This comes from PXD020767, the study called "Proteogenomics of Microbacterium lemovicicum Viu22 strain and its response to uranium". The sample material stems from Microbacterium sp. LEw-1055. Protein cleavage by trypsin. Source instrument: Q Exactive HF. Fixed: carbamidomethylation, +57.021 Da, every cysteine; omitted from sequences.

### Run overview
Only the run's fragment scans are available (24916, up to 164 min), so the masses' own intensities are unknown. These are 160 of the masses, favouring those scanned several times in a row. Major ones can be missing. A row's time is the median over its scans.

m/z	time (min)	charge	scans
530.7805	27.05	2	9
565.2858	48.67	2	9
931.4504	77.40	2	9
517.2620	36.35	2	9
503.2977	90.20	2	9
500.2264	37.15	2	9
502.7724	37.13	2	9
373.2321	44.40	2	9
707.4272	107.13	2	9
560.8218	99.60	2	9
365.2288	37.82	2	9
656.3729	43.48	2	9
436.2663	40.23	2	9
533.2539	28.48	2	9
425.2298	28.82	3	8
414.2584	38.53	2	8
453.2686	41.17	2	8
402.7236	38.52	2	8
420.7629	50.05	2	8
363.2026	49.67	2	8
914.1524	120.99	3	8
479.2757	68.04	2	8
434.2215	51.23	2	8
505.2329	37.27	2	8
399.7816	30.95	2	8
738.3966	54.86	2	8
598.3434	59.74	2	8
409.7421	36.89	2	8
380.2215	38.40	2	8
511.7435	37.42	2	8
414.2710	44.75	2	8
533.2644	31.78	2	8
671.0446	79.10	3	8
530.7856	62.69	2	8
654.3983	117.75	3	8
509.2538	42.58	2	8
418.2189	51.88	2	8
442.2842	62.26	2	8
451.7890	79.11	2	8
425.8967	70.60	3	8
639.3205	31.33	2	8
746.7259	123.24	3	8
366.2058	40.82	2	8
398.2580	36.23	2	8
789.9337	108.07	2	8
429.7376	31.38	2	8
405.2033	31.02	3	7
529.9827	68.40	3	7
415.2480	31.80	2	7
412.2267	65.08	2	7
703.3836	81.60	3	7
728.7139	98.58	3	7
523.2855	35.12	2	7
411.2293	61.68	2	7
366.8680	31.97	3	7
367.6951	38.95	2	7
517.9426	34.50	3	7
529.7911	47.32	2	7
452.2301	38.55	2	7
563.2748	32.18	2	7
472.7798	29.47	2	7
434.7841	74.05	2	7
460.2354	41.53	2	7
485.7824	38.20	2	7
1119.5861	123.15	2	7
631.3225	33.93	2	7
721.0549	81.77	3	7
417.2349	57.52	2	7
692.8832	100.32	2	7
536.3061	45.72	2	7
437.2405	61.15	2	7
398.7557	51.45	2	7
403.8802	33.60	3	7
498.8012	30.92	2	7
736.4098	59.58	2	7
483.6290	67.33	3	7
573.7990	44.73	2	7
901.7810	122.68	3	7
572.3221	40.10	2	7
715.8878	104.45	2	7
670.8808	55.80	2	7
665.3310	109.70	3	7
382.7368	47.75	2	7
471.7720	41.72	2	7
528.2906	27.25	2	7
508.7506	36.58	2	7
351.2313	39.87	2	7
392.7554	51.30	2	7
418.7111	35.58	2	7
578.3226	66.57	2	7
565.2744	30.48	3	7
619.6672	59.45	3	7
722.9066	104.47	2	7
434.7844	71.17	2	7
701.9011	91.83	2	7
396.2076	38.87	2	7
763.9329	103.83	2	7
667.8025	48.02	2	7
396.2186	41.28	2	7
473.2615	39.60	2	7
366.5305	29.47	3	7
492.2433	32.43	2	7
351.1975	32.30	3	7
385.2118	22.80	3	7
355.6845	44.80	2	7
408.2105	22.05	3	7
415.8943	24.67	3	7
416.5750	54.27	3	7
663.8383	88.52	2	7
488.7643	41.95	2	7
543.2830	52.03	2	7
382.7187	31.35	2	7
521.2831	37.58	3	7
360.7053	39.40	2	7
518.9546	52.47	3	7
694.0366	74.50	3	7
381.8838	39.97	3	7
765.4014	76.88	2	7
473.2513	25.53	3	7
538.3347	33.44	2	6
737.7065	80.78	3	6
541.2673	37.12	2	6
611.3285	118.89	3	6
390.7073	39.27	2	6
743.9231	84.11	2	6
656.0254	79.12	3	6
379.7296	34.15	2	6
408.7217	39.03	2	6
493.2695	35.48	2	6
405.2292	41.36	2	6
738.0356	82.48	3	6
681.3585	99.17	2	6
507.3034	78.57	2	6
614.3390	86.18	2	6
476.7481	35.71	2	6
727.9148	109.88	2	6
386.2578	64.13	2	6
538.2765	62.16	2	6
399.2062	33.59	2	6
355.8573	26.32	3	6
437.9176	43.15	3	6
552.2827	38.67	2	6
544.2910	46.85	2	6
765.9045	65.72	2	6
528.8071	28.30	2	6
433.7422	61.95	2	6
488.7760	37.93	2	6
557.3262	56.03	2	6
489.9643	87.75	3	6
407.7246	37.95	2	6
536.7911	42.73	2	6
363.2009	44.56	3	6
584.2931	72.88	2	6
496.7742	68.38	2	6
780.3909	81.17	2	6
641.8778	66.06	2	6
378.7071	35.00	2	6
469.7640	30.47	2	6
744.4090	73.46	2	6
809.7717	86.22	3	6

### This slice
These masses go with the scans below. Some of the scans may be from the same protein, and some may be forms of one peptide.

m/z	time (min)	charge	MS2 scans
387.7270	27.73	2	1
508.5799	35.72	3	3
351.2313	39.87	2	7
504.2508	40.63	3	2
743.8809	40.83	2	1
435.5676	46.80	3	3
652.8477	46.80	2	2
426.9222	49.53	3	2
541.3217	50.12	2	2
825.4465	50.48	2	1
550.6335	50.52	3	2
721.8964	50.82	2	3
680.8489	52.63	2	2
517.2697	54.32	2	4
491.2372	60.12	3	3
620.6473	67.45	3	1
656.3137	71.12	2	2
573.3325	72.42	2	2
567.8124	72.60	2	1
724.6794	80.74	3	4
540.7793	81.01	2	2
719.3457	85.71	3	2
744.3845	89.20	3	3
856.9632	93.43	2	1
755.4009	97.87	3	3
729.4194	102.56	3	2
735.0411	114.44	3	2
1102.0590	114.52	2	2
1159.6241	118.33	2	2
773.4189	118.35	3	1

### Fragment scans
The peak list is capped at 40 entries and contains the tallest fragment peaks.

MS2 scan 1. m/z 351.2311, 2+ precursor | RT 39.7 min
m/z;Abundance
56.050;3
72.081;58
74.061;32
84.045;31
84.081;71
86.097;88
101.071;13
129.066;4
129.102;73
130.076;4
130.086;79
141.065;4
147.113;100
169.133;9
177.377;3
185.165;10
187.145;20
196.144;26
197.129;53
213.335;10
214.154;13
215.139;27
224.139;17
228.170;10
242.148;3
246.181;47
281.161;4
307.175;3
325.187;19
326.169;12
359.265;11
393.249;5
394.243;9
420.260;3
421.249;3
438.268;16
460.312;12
Candidate: unidentified

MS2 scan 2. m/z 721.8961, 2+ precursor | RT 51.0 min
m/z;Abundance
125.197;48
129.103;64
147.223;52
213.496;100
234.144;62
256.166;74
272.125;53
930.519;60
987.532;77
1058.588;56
Candidate: AAIEAGPGASTAVISK - 0.90
Fragment assignments: y1-H2O (129.103) | y2 (234.144) | b3 (256.166) | y10 (930.519) | y11 (987.532) | y12 (1058.588)

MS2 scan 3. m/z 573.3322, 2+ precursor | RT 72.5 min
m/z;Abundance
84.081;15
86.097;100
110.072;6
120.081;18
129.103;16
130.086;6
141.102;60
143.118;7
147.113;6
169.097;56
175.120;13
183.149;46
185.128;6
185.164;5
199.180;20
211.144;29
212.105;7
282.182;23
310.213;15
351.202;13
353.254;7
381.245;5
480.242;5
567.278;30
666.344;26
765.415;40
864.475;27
Candidate: APLVVVSEGFK - 0.99
Protein: ATP-dependent 6-phosphofructokinase (pfkA, A0A147F7V4, Microbacterium testaceum)
Fragment assignments: imm K-NH3 (84.081) | imm L/I (86.097) | imm F (120.081) | y1-H2O (129.103) | y1-NH3 (130.086) | a2 (141.102) | y1 (147.113) | b2 (169.097) | PL-CO internal (183.149) | PL internal (211.144) | b3 (282.182) | PLV internal (310.213) | y3 (351.202) | a4 (353.254) | b4 (381.245) | y4 (480.242) | y5 (567.278) | y6 (666.344) | y7 (765.415) | y8 (864.475)

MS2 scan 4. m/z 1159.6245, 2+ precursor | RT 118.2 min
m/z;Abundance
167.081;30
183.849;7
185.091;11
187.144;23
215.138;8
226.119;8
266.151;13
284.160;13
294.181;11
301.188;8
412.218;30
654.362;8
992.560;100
Candidate: TIPSVQLNDGTSIPQLGFGVFK - 0.60; else another sequence or form - 0.40
Fragment assignments: PS-H2O internal (167.081) | PS internal (185.091) | a2 (187.144) | b2 (215.138) | PQ internal (226.119) | PSV-H2O internal (266.151) | PSV internal (284.160) | y2 (294.181) | PSVQ internal (412.218) | y6 (654.362) | y9 (992.560)

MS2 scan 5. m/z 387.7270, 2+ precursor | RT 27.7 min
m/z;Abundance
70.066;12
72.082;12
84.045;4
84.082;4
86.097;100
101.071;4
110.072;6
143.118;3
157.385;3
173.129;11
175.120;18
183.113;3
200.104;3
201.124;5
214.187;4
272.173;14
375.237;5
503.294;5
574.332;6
Candidate: LSAQLSR - 0.98
Fragment assignments: imm Q-NH3 (84.045) | imm L/I (86.097) | imm Q (101.071) | a2 (173.129) | y1 (175.120) | b2-H2O (183.113) | AQ internal (200.104) | b2 (201.124) | y3 (375.237) | y4 (503.294) | y5 (574.332)

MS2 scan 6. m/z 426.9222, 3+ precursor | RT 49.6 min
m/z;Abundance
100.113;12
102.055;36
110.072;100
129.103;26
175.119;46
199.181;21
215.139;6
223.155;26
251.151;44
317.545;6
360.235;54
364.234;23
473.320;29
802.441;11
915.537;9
Candidate: LLHLEAELGKR - 0.99
Fragment assignments: imm E (102.055) | imm H (110.072) | y1 (175.119) | a2 (199.181) | LH-CO internal (223.155) | LH internal (251.151) | y3 (360.235) | b3 (364.234) | y4 (473.320) | y7 (802.441)

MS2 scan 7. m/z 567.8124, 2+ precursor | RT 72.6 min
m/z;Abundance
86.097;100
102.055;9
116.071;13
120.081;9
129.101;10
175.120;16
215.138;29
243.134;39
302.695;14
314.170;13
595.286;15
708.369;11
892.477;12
Candidate: IEALIADYAR - 0.99
Fragment assignments: imm L/I (86.097) | imm E (102.055) | y1 (175.120) | a2 (215.138) | b2 (243.134) | b3 (314.170) | y5 (595.286) | y6 (708.369)

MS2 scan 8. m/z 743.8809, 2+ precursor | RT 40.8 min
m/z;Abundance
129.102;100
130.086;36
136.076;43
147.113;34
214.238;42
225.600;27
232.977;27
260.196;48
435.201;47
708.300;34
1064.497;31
Candidate: RYDTGDKLDYIK - 0.90
Fragment assignments: y1-H2O (129.102) | y1-NH3 (130.086) | imm Y (136.076) | y1 (147.113) | y2 (260.196) | b3 (435.201) | b6 (708.300) | b9 (1064.497)

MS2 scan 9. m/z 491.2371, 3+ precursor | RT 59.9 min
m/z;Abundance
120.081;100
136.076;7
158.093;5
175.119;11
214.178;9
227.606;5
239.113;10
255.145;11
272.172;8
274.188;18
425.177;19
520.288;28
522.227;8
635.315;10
Candidate: THGEPPAFDFTPR - 0.99
Fragment assignments: imm F (120.081) | y1-NH3 (158.093) | y1 (175.119) | b2 (239.113) | y2-NH3 (255.145) | y2 (272.172) | b4 (425.177) | y4 (520.288) | b5 (522.227) | y5 (635.315)

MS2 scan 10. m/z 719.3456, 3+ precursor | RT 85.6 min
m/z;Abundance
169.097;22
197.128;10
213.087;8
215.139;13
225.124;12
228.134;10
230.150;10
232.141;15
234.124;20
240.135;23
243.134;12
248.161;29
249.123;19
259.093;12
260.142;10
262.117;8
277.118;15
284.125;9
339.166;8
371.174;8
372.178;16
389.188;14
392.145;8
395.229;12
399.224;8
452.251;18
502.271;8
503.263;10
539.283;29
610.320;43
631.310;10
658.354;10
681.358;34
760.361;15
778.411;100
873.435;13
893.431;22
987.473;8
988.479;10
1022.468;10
Candidate: MKELEELNFEDPAASGFTK - 0.99
Fragment assignments: PA internal (169.097) | DP internal (213.087) | EL-CO internal (215.139) | EL-H2O internal (225.124) | LN internal (228.134) | y2-H2O (230.150) | NF-CO internal (234.124) | PAA internal (240.135) | EL internal (243.134) | y2 (248.161) | FT internal (249.123) | EE internal (259.093) | b2 (260.142) | NF internal (262.117) | FE internal (277.118) | DPA internal (284.125) | b3-H2O (371.174) | ELE internal (372.178) | b3 (389.188) | FED internal (392.145) | y3 (395.229) | y4 (452.251) | b4 (502.271) | y5 (539.283) | y6 (610.320) | b5 (631.310) | y7 (681.358) | b6 (760.361) | y8 (778.411) | b7 (873.435) | y9 (893.431) | b8 (987.473) | b8 M+1 (988.479) | y10 (1022.468)

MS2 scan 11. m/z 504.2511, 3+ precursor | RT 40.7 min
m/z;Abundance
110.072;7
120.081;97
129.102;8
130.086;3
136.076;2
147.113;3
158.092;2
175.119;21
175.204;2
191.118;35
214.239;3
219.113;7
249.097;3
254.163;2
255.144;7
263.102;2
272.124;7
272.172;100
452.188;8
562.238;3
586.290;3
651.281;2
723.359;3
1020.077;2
Candidate: AFDGVVAQHAQDPR - 0.90
Fragment assignments: imm H (110.072) | imm F (120.081) | y1-NH3 (158.092) | y1 (175.119) | a2 (191.118) | b2 (219.113) | y2-H2O (254.163) | y2-NH3 (255.144) | FD internal (263.102) | DGV internal (272.124) | y2 (272.172) | HAQD internal (452.188) | y5 (586.290) | y6 (723.359)

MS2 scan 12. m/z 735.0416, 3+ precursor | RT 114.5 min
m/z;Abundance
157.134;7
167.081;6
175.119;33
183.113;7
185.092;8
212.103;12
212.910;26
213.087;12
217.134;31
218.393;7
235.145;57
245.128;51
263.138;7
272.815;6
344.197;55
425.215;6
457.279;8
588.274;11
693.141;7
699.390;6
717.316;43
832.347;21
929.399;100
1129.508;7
Candidate: YVPFVIQGGLSLPDESYYR - 0.90
Fragment assignments: y1 (175.119) | PD-CO internal (185.092) | PD internal (213.087) | a2 (235.145) | b2-H2O (245.128) | b2 (263.138) | VPF internal (344.197) | PFVI internal (457.279) | y4 (588.274) | y5 (717.316) | y6 (832.347) | y7 (929.399) | y9 (1129.508)

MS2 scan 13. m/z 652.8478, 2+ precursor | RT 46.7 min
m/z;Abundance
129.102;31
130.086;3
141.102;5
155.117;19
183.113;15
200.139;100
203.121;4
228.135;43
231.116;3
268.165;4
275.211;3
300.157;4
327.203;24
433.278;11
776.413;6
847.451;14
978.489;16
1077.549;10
Candidate: NLVMAEVDSAKK - 0.99
Fragment assignments: y1-H2O (129.102) | y1-NH3 (130.086) | a2 (200.139) | VM-CO internal (203.121) | b2 (228.135) | VM internal (231.116) | y2 (275.211) | AEV internal (300.157) | b3 (327.203) | y4 (433.278) | y7 (776.413) | y8 (847.451) | y9 (978.489) | y10 (1077.549)

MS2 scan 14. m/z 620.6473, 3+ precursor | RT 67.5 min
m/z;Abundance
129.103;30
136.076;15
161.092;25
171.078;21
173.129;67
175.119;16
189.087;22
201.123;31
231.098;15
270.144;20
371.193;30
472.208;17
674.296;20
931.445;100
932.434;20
Candidate: STVTVGVDGIGSLTTHCR - 0.90
Fragment assignments: a2 (161.092) | b2-H2O (171.078) | TV-CO internal (173.129) | y1 (175.119) | b2 (189.087) | TV internal (201.123) | b3-H2O (270.144) | b4-H2O (371.193) | y3 (472.208) | y8 (931.445)

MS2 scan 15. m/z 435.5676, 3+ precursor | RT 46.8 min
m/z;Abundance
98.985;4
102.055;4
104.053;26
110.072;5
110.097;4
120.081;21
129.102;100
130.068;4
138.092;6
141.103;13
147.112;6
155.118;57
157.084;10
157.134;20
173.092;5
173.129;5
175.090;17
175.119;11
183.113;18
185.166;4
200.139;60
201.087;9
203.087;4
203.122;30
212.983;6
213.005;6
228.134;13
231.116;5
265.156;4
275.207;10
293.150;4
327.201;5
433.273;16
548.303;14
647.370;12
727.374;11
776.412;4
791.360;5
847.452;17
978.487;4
Same neutral mass as scan 13, at another charge and at about the same time. Shared peaks include that scan's b2, b3, y2, y4, y7, y8 and y9.
Candidate: NLVMAEVDSAKK - 0.99
Fragment assignments: imm E (102.055) | imm M (104.053) | y1-H2O (129.102) | y1 (147.112) | a2 (200.139) | b2 (228.134) | y2 (275.207) | b3 (327.201) | y4 (433.273) | y5 (548.303) | y6 (647.370) | y7 (776.412) | y8 (847.452) | y9 (978.487)

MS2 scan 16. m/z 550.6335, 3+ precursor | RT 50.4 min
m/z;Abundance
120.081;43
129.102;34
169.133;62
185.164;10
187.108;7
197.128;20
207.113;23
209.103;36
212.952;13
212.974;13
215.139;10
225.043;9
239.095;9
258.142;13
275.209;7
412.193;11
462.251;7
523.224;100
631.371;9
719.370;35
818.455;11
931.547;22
Candidate: HAEGQPVLVGTVSVEK - 0.90
Protein: a variant or close relative of Protein translocase subunit SecA (secA, A0A147F6V5, Microbacterium testaceum)
Fragment assignments: y1-H2O (129.102) | b2 (209.103) | y2-H2O (258.142) | y4 (462.251) | b5 (523.224) | y8 (818.455) | y9 (931.547)

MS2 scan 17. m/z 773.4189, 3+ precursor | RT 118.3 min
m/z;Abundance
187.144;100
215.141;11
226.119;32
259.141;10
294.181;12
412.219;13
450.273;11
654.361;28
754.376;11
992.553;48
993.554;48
Candidate: TIPSVQLNDGTSIPQLGFGVFK - 0.60; else another sequence or form - 0.40
Fragment assignments: a2 (187.144) | b2 (215.141) | PQ internal (226.119) | y2 (294.181) | PSVQ internal (412.219) | y4 (450.273) | y6 (654.361) | y9 (992.553) | y9 M+1 (993.554)

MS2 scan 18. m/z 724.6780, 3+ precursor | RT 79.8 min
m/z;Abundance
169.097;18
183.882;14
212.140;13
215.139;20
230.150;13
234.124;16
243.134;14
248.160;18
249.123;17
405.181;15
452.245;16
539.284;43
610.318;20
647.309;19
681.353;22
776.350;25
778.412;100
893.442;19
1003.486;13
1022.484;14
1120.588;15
Against scan 10, the neutral mass is about 16.00 Da heavier. Shared peaks include scan 10's y2, y4, y5, y6, y7, y8, y9 and y10. Shifted by that mass: scan 10's b3 to 405.181, b5 to 647.309, b6 to 776.350, b8 to 1003.486.
Candidate: M[Oxidation]KELEELNFEDPAASGFTK - 0.99
Fragment assignments: PA internal (169.097) | b2-CH4SO (212.140) | EL-CO internal (215.139) | y2-H2O (230.150) | EL internal (243.134) | y2 (248.160) | FT internal (249.123) | b3 (405.181) | y4 (452.245) | y5 (539.284) | y6 (610.318) | b5 (647.309) | y7 (681.353) | b6 (776.350) | y8 (778.412) | y9 (893.442) | b8 (1003.486) | y10 (1022.484)

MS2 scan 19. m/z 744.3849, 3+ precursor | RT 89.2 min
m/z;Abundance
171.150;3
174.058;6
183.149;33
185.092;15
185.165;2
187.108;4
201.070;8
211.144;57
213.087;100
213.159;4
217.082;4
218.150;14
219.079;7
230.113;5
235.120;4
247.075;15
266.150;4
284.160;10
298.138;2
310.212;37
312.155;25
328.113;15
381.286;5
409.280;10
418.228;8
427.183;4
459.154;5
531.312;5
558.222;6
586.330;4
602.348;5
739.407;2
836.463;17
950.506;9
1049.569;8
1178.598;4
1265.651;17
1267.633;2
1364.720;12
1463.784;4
Candidate: MDPDVPLVVSEVNPHAIAEAK - 0.99
Fragment assignments: y2 (218.150) | a2 (219.079) | b2 (247.075) | VPL internal (310.212) | PDV internal (312.155) | DPD internal (328.113) | VPLV internal (409.280) | y4 (418.228) | DPDV internal (427.183) | b4 (459.154) | y5 (531.312) | b5 (558.222) | y6 (602.348) | y7 (739.407) | y8 (836.463) | y9 (950.506) | y10 (1049.569) | y11 (1178.598) | y12 (1265.651) | y13 (1364.720) | y14 (1463.784)

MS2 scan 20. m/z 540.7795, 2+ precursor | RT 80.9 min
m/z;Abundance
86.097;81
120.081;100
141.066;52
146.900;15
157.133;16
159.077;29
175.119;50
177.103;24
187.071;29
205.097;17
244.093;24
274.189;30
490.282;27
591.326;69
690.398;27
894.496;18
Candidate: GEGFVTALMR - 0.99
Fragment assignments: imm L/I (86.097) | imm F (120.081) | a2 (159.077) | y1 (175.119) | GF-CO internal (177.103) | b2 (187.071) | GF internal (205.097) | b3 (244.093) | y4 (490.282) | y5 (591.326) | y6 (690.398) | y8 (894.496)

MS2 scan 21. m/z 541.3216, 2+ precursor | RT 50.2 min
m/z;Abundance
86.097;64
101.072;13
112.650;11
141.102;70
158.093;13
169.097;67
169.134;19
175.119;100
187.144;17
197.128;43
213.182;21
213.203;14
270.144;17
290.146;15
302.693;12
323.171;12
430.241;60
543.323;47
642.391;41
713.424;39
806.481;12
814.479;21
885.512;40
Candidate: VPATAVLPGTR - 0.99
Fragment assignments: imm L/I (86.097) | PA-CO internal (141.102) | y1-NH3 (158.093) | PA internal (169.097) | a2 (169.134) | y1 (175.119) | b2 (197.128) | PAT internal (270.144) | y4 (430.241) | y5 (543.323) | y6 (642.391) | y7 (713.424) | b9 (806.481) | y8 (814.479) | y9 (885.512)

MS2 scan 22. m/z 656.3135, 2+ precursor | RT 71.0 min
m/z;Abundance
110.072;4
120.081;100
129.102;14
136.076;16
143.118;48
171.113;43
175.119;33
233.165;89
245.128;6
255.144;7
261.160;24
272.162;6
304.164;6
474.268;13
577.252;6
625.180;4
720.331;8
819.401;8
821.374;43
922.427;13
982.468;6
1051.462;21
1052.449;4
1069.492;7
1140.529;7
Candidate: FIETPFSGEER - 0.99
Fragment assignments: imm F (120.081) | y1 (175.119) | a2 (233.165) | PF internal (245.128) | b2 (261.160) | y2 (304.164) | y5 (577.252) | y7 (821.374) | y8 (922.427) | y9 (1051.462)
Probably mixed in: AVASYVMDEVAR (2+, m/z 655.82): b2 (171.113) | y4 (474.268) | y6 (720.331) | y7 (819.401) | y8 (982.468) | y9 (1069.492) | y10 (1140.529)

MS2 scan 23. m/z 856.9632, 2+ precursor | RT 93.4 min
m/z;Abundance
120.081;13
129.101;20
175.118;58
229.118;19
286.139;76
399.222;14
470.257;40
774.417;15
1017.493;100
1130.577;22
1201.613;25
Candidate: IDGILAIGGEGTLAAADR - 0.65; else LDGILAIGGEGTLAAADR - 0.20; else IDGIIAIGGEGTLAAADR - 0.05
The sequence fits with Ile and with Leu.
Protein: ATP-dependent 6-phosphofructokinase (pfkA, A0A147F7V4, Microbacterium testaceum)
Fragment assignments (first sequence): y1 (175.118) | b2 (229.118) | b3 (286.139) | b4 (399.222) | y11 (1017.493) | y12 (1130.577) | y13 (1201.613)

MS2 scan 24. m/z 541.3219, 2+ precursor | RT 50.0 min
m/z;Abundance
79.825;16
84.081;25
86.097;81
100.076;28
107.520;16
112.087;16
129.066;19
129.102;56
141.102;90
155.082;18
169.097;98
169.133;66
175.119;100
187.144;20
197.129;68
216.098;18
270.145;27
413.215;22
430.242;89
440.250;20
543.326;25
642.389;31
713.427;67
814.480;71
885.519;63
The same precursor as scan 21 and at about the same time. Recurring here: scan 21's b2, y1, y4, y5, y6, y7, y8 and y9.
Candidate: VPATAVLPGTR - 0.99
Fragment assignments: imm L/I (86.097) | imm R-NH3 (112.087) | PA-CO internal (141.102) | PG internal (155.082) | PA internal (169.097) | a2 (169.133) | y1 (175.119) | b2 (197.129) | PAT internal (270.145) | y4-NH3 (413.215) | y4 (430.242) | b5 (440.250) | y5 (543.326) | y6 (642.389) | y7 (713.427) | y8 (814.480) | y9 (885.519)

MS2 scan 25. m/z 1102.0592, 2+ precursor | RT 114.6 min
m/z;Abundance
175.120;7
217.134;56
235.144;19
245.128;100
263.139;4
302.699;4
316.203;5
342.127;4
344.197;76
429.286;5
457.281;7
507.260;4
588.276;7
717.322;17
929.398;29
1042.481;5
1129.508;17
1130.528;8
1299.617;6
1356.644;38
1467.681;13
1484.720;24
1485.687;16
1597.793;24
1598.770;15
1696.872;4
Same neutral mass as scan 12, at another charge and at about the same time. Shared peaks include scan 12's b2, y1, y4, y5, y7 and y9.
Candidate: YVPFVIQGGLSLPDESYYR - 0.99
Fragment assignments: y1 (175.120) | a2 (235.144) | b2-H2O (245.128) | b2 (263.139) | PDE internal (342.127) | VPF internal (344.197) | PFVI internal (457.281) | b4 (507.260) | y4 (588.276) | y5 (717.322) | y7 (929.398) | y8 (1042.481) | y9 (1129.508) | y11 (1299.617) | y12 (1356.644) | y13-NH3 (1467.681) | y13 (1484.720) | y14 (1597.793) | y15 (1696.872)

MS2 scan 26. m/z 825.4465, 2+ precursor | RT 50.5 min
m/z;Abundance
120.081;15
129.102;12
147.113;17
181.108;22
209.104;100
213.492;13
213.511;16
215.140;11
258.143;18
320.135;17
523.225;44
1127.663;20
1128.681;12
Candidate: HAEGQPVLVGTVSVEK - 0.60; else another sequence or form - 0.40
Protein: a variant or close relative of Protein translocase subunit SecA (secA, A0A147F6V5, Microbacterium testaceum), if the peptide is right
Fragment assignments: y1-H2O (129.102) | y1 (147.113) | a2 (181.108) | b2 (209.104) | y2-H2O (258.143) | b3-H2O (320.135) | b5 (523.225) | y11 (1127.663)

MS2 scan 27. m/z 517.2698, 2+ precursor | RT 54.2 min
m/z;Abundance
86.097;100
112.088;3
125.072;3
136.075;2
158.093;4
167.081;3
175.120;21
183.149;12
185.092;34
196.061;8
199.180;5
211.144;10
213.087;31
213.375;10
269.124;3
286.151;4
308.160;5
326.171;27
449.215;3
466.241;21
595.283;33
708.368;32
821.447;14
Candidate: DPLIEYQR - 0.99
Protein: Protein translocase subunit SecA (secA, A0A147F6V5, Microbacterium testaceum)
Fragment assignments: imm L/I (86.097) | imm R-NH3 (112.088) | imm Y (136.075) | y1-NH3 (158.093) | y1 (175.120) | PL-CO internal (183.149) | a2 (185.092) | PL internal (211.144) | b2 (213.087) | y2-NH3 (286.151) | b3-H2O (308.160) | b3 (326.171) | y3-NH3 (449.215) | y3 (466.241) | y4 (595.283) | y5 (708.368) | y6 (821.447)

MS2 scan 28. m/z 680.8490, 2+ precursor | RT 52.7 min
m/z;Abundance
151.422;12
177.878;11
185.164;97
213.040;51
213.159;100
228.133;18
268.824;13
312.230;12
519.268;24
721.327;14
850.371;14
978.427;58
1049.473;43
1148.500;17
Candidate: LVVAGAESDACIR - 0.99
Fragment assignments: a2 (185.164) | b2 (213.159) | VAG internal (228.133) | b3 (312.230) | y4 (519.268) | y6 (721.327) | y7 (850.371) | y9 (978.427) | y10 (1049.473)

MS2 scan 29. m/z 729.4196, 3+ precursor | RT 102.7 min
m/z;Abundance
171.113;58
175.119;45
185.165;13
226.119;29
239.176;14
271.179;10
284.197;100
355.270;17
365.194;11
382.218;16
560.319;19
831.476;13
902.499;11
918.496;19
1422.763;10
Candidate: IGLVPQRPFLFSGTIASNLR - 0.90
Fragment assignments: b2 (171.113) | y1 (175.119) | PQ internal (226.119) | y2-NH3 (271.179) | b3 (284.197) | PQR internal (382.218) | y5 (560.319) | y8 (831.476) | y16 2+ (902.499) | y9 (918.496) | y13 (1422.763)

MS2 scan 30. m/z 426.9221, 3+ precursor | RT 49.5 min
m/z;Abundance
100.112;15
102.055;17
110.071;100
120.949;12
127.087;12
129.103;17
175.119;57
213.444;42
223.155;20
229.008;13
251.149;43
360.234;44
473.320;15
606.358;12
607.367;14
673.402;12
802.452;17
Same precursor as scan 6 and at about the same time. Shared peaks include that scan's y1, y3, y4 and y7.
Candidate: LLHLEAELGKR - 0.99
Fragment assignments: imm E (102.055) | imm H (110.071) | y1 (175.119) | LH-CO internal (223.155) | LH internal (251.149) | y3 (360.234) | y4 (473.320) | b5 (606.358) | y6 (673.402) | y7 (802.452)

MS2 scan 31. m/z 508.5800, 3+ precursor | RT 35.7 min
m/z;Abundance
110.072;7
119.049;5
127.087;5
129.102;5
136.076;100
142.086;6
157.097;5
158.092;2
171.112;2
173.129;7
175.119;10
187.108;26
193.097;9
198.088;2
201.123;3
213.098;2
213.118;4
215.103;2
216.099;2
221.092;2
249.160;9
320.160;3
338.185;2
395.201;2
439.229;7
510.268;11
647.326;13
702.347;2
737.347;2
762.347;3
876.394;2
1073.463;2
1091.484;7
Candidate: VGYIGGTNDHATYR - 0.99
Fragment assignments: imm H (110.072) | a2 (129.102) | imm Y (136.076) | b2 (157.097) | y1-NH3 (158.092) | IG internal (171.112) | y1 (175.119) | GY-CO internal (193.097) | TN-H2O internal (198.088) | TN internal (216.099) | GY internal (221.092) | b3 (320.160) | y2 (338.185) | y3 (439.229) | y4 (510.268) | y5 (647.326) | y6 (762.347) | y7 (876.394) | y10 (1091.484)

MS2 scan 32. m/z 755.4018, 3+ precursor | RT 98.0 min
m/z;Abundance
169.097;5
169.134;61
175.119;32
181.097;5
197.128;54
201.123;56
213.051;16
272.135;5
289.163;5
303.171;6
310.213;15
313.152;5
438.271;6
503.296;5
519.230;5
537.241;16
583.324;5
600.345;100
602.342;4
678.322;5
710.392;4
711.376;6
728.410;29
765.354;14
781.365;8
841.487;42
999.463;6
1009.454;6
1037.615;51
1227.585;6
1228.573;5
Candidate: DIPTNHSPFFAPVLQPTLNR - 0.90
Fragment assignments: AP internal (169.097) | PV-CO internal (169.134) | y1 (175.119) | PV internal (197.128) | a2 (201.123) | y2-NH3 (272.135) | y2 (289.163) | PVL internal (310.213) | PTN internal (313.152) | PVLQ internal (438.271) | y4 (503.296) | PTNHS internal (537.241) | y5-NH3 (583.324) | y5 (600.345) | b6 (678.322) | y6-H2O (710.392) | y6-NH3 (711.376) | y6 (728.410) | b7 (765.354) | y7 (841.487) | y9 (1037.615) | b11 (1227.585)

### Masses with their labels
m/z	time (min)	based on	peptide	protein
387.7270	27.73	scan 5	LSAQLSR	-
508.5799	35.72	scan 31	VGYIGGTNDHATYR	-
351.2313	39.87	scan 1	unassigned	-
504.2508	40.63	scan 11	AFDGVVAQHAQDPR	-
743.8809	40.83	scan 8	RYDTGDKLDYIK	-
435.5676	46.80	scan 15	NLVMAEVDSAKK	-
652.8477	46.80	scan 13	NLVMAEVDSAKK	-
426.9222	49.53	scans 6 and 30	LLHLEAELGKR	-
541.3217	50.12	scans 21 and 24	VPATAVLPGTR	-
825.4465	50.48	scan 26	HAEGQPVLVGTVSVEK (uncertain)	a variant or close relative of secA, if the peptide is right
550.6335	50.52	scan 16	HAEGQPVLVGTVSVEK	a variant or close relative of secA
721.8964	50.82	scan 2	AAIEAGPGASTAVISK	-
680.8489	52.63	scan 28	LVVAGAESDACIR	-
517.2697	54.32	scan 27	DPLIEYQR	secA
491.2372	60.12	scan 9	THGEPPAFDFTPR	-
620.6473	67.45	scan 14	STVTVGVDGIGSLTTHCR	-
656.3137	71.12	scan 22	FIETPFSGEER	-
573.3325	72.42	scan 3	APLVVVSEGFK	pfkA
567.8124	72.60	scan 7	IEALIADYAR	-
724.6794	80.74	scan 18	M[Oxidation]KELEELNFEDPAASGFTK	-
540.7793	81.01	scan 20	GEGFVTALMR	-
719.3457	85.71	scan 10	MKELEELNFEDPAASGFTK	-
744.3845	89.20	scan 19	MDPDVPLVVSEVNPHAIAEAK	-
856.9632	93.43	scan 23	IDGILAIGGEGTLAAADR (I or L uncertain)	pfkA
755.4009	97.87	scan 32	DIPTNHSPFFAPVLQPTLNR	-
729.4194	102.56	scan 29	IGLVPQRPFLFSGTIASNLR	-
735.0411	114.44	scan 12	YVPFVIQGGLSLPDESYYR	-
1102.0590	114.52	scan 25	YVPFVIQGGLSLPDESYYR	-
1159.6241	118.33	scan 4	TIPSVQLNDGTSIPQLGFGVFK (uncertain)	-
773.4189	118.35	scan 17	TIPSVQLNDGTSIPQLGFGVFK (uncertain)	-

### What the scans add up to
- Scans 3 and 23: 2 peptides of ATP-dependent 6-phosphofructokinase (pfkA, A0A147F7V4, Microbacterium testaceum). These scans cover residues 95-112 and 215-225 of its 342 residues.
- Scans 16 and 27: 2 peptides of Protein translocase subunit SecA (secA, A0A147F6V5, Microbacterium testaceum) or of its close relatives. Scan 26 may belong here too.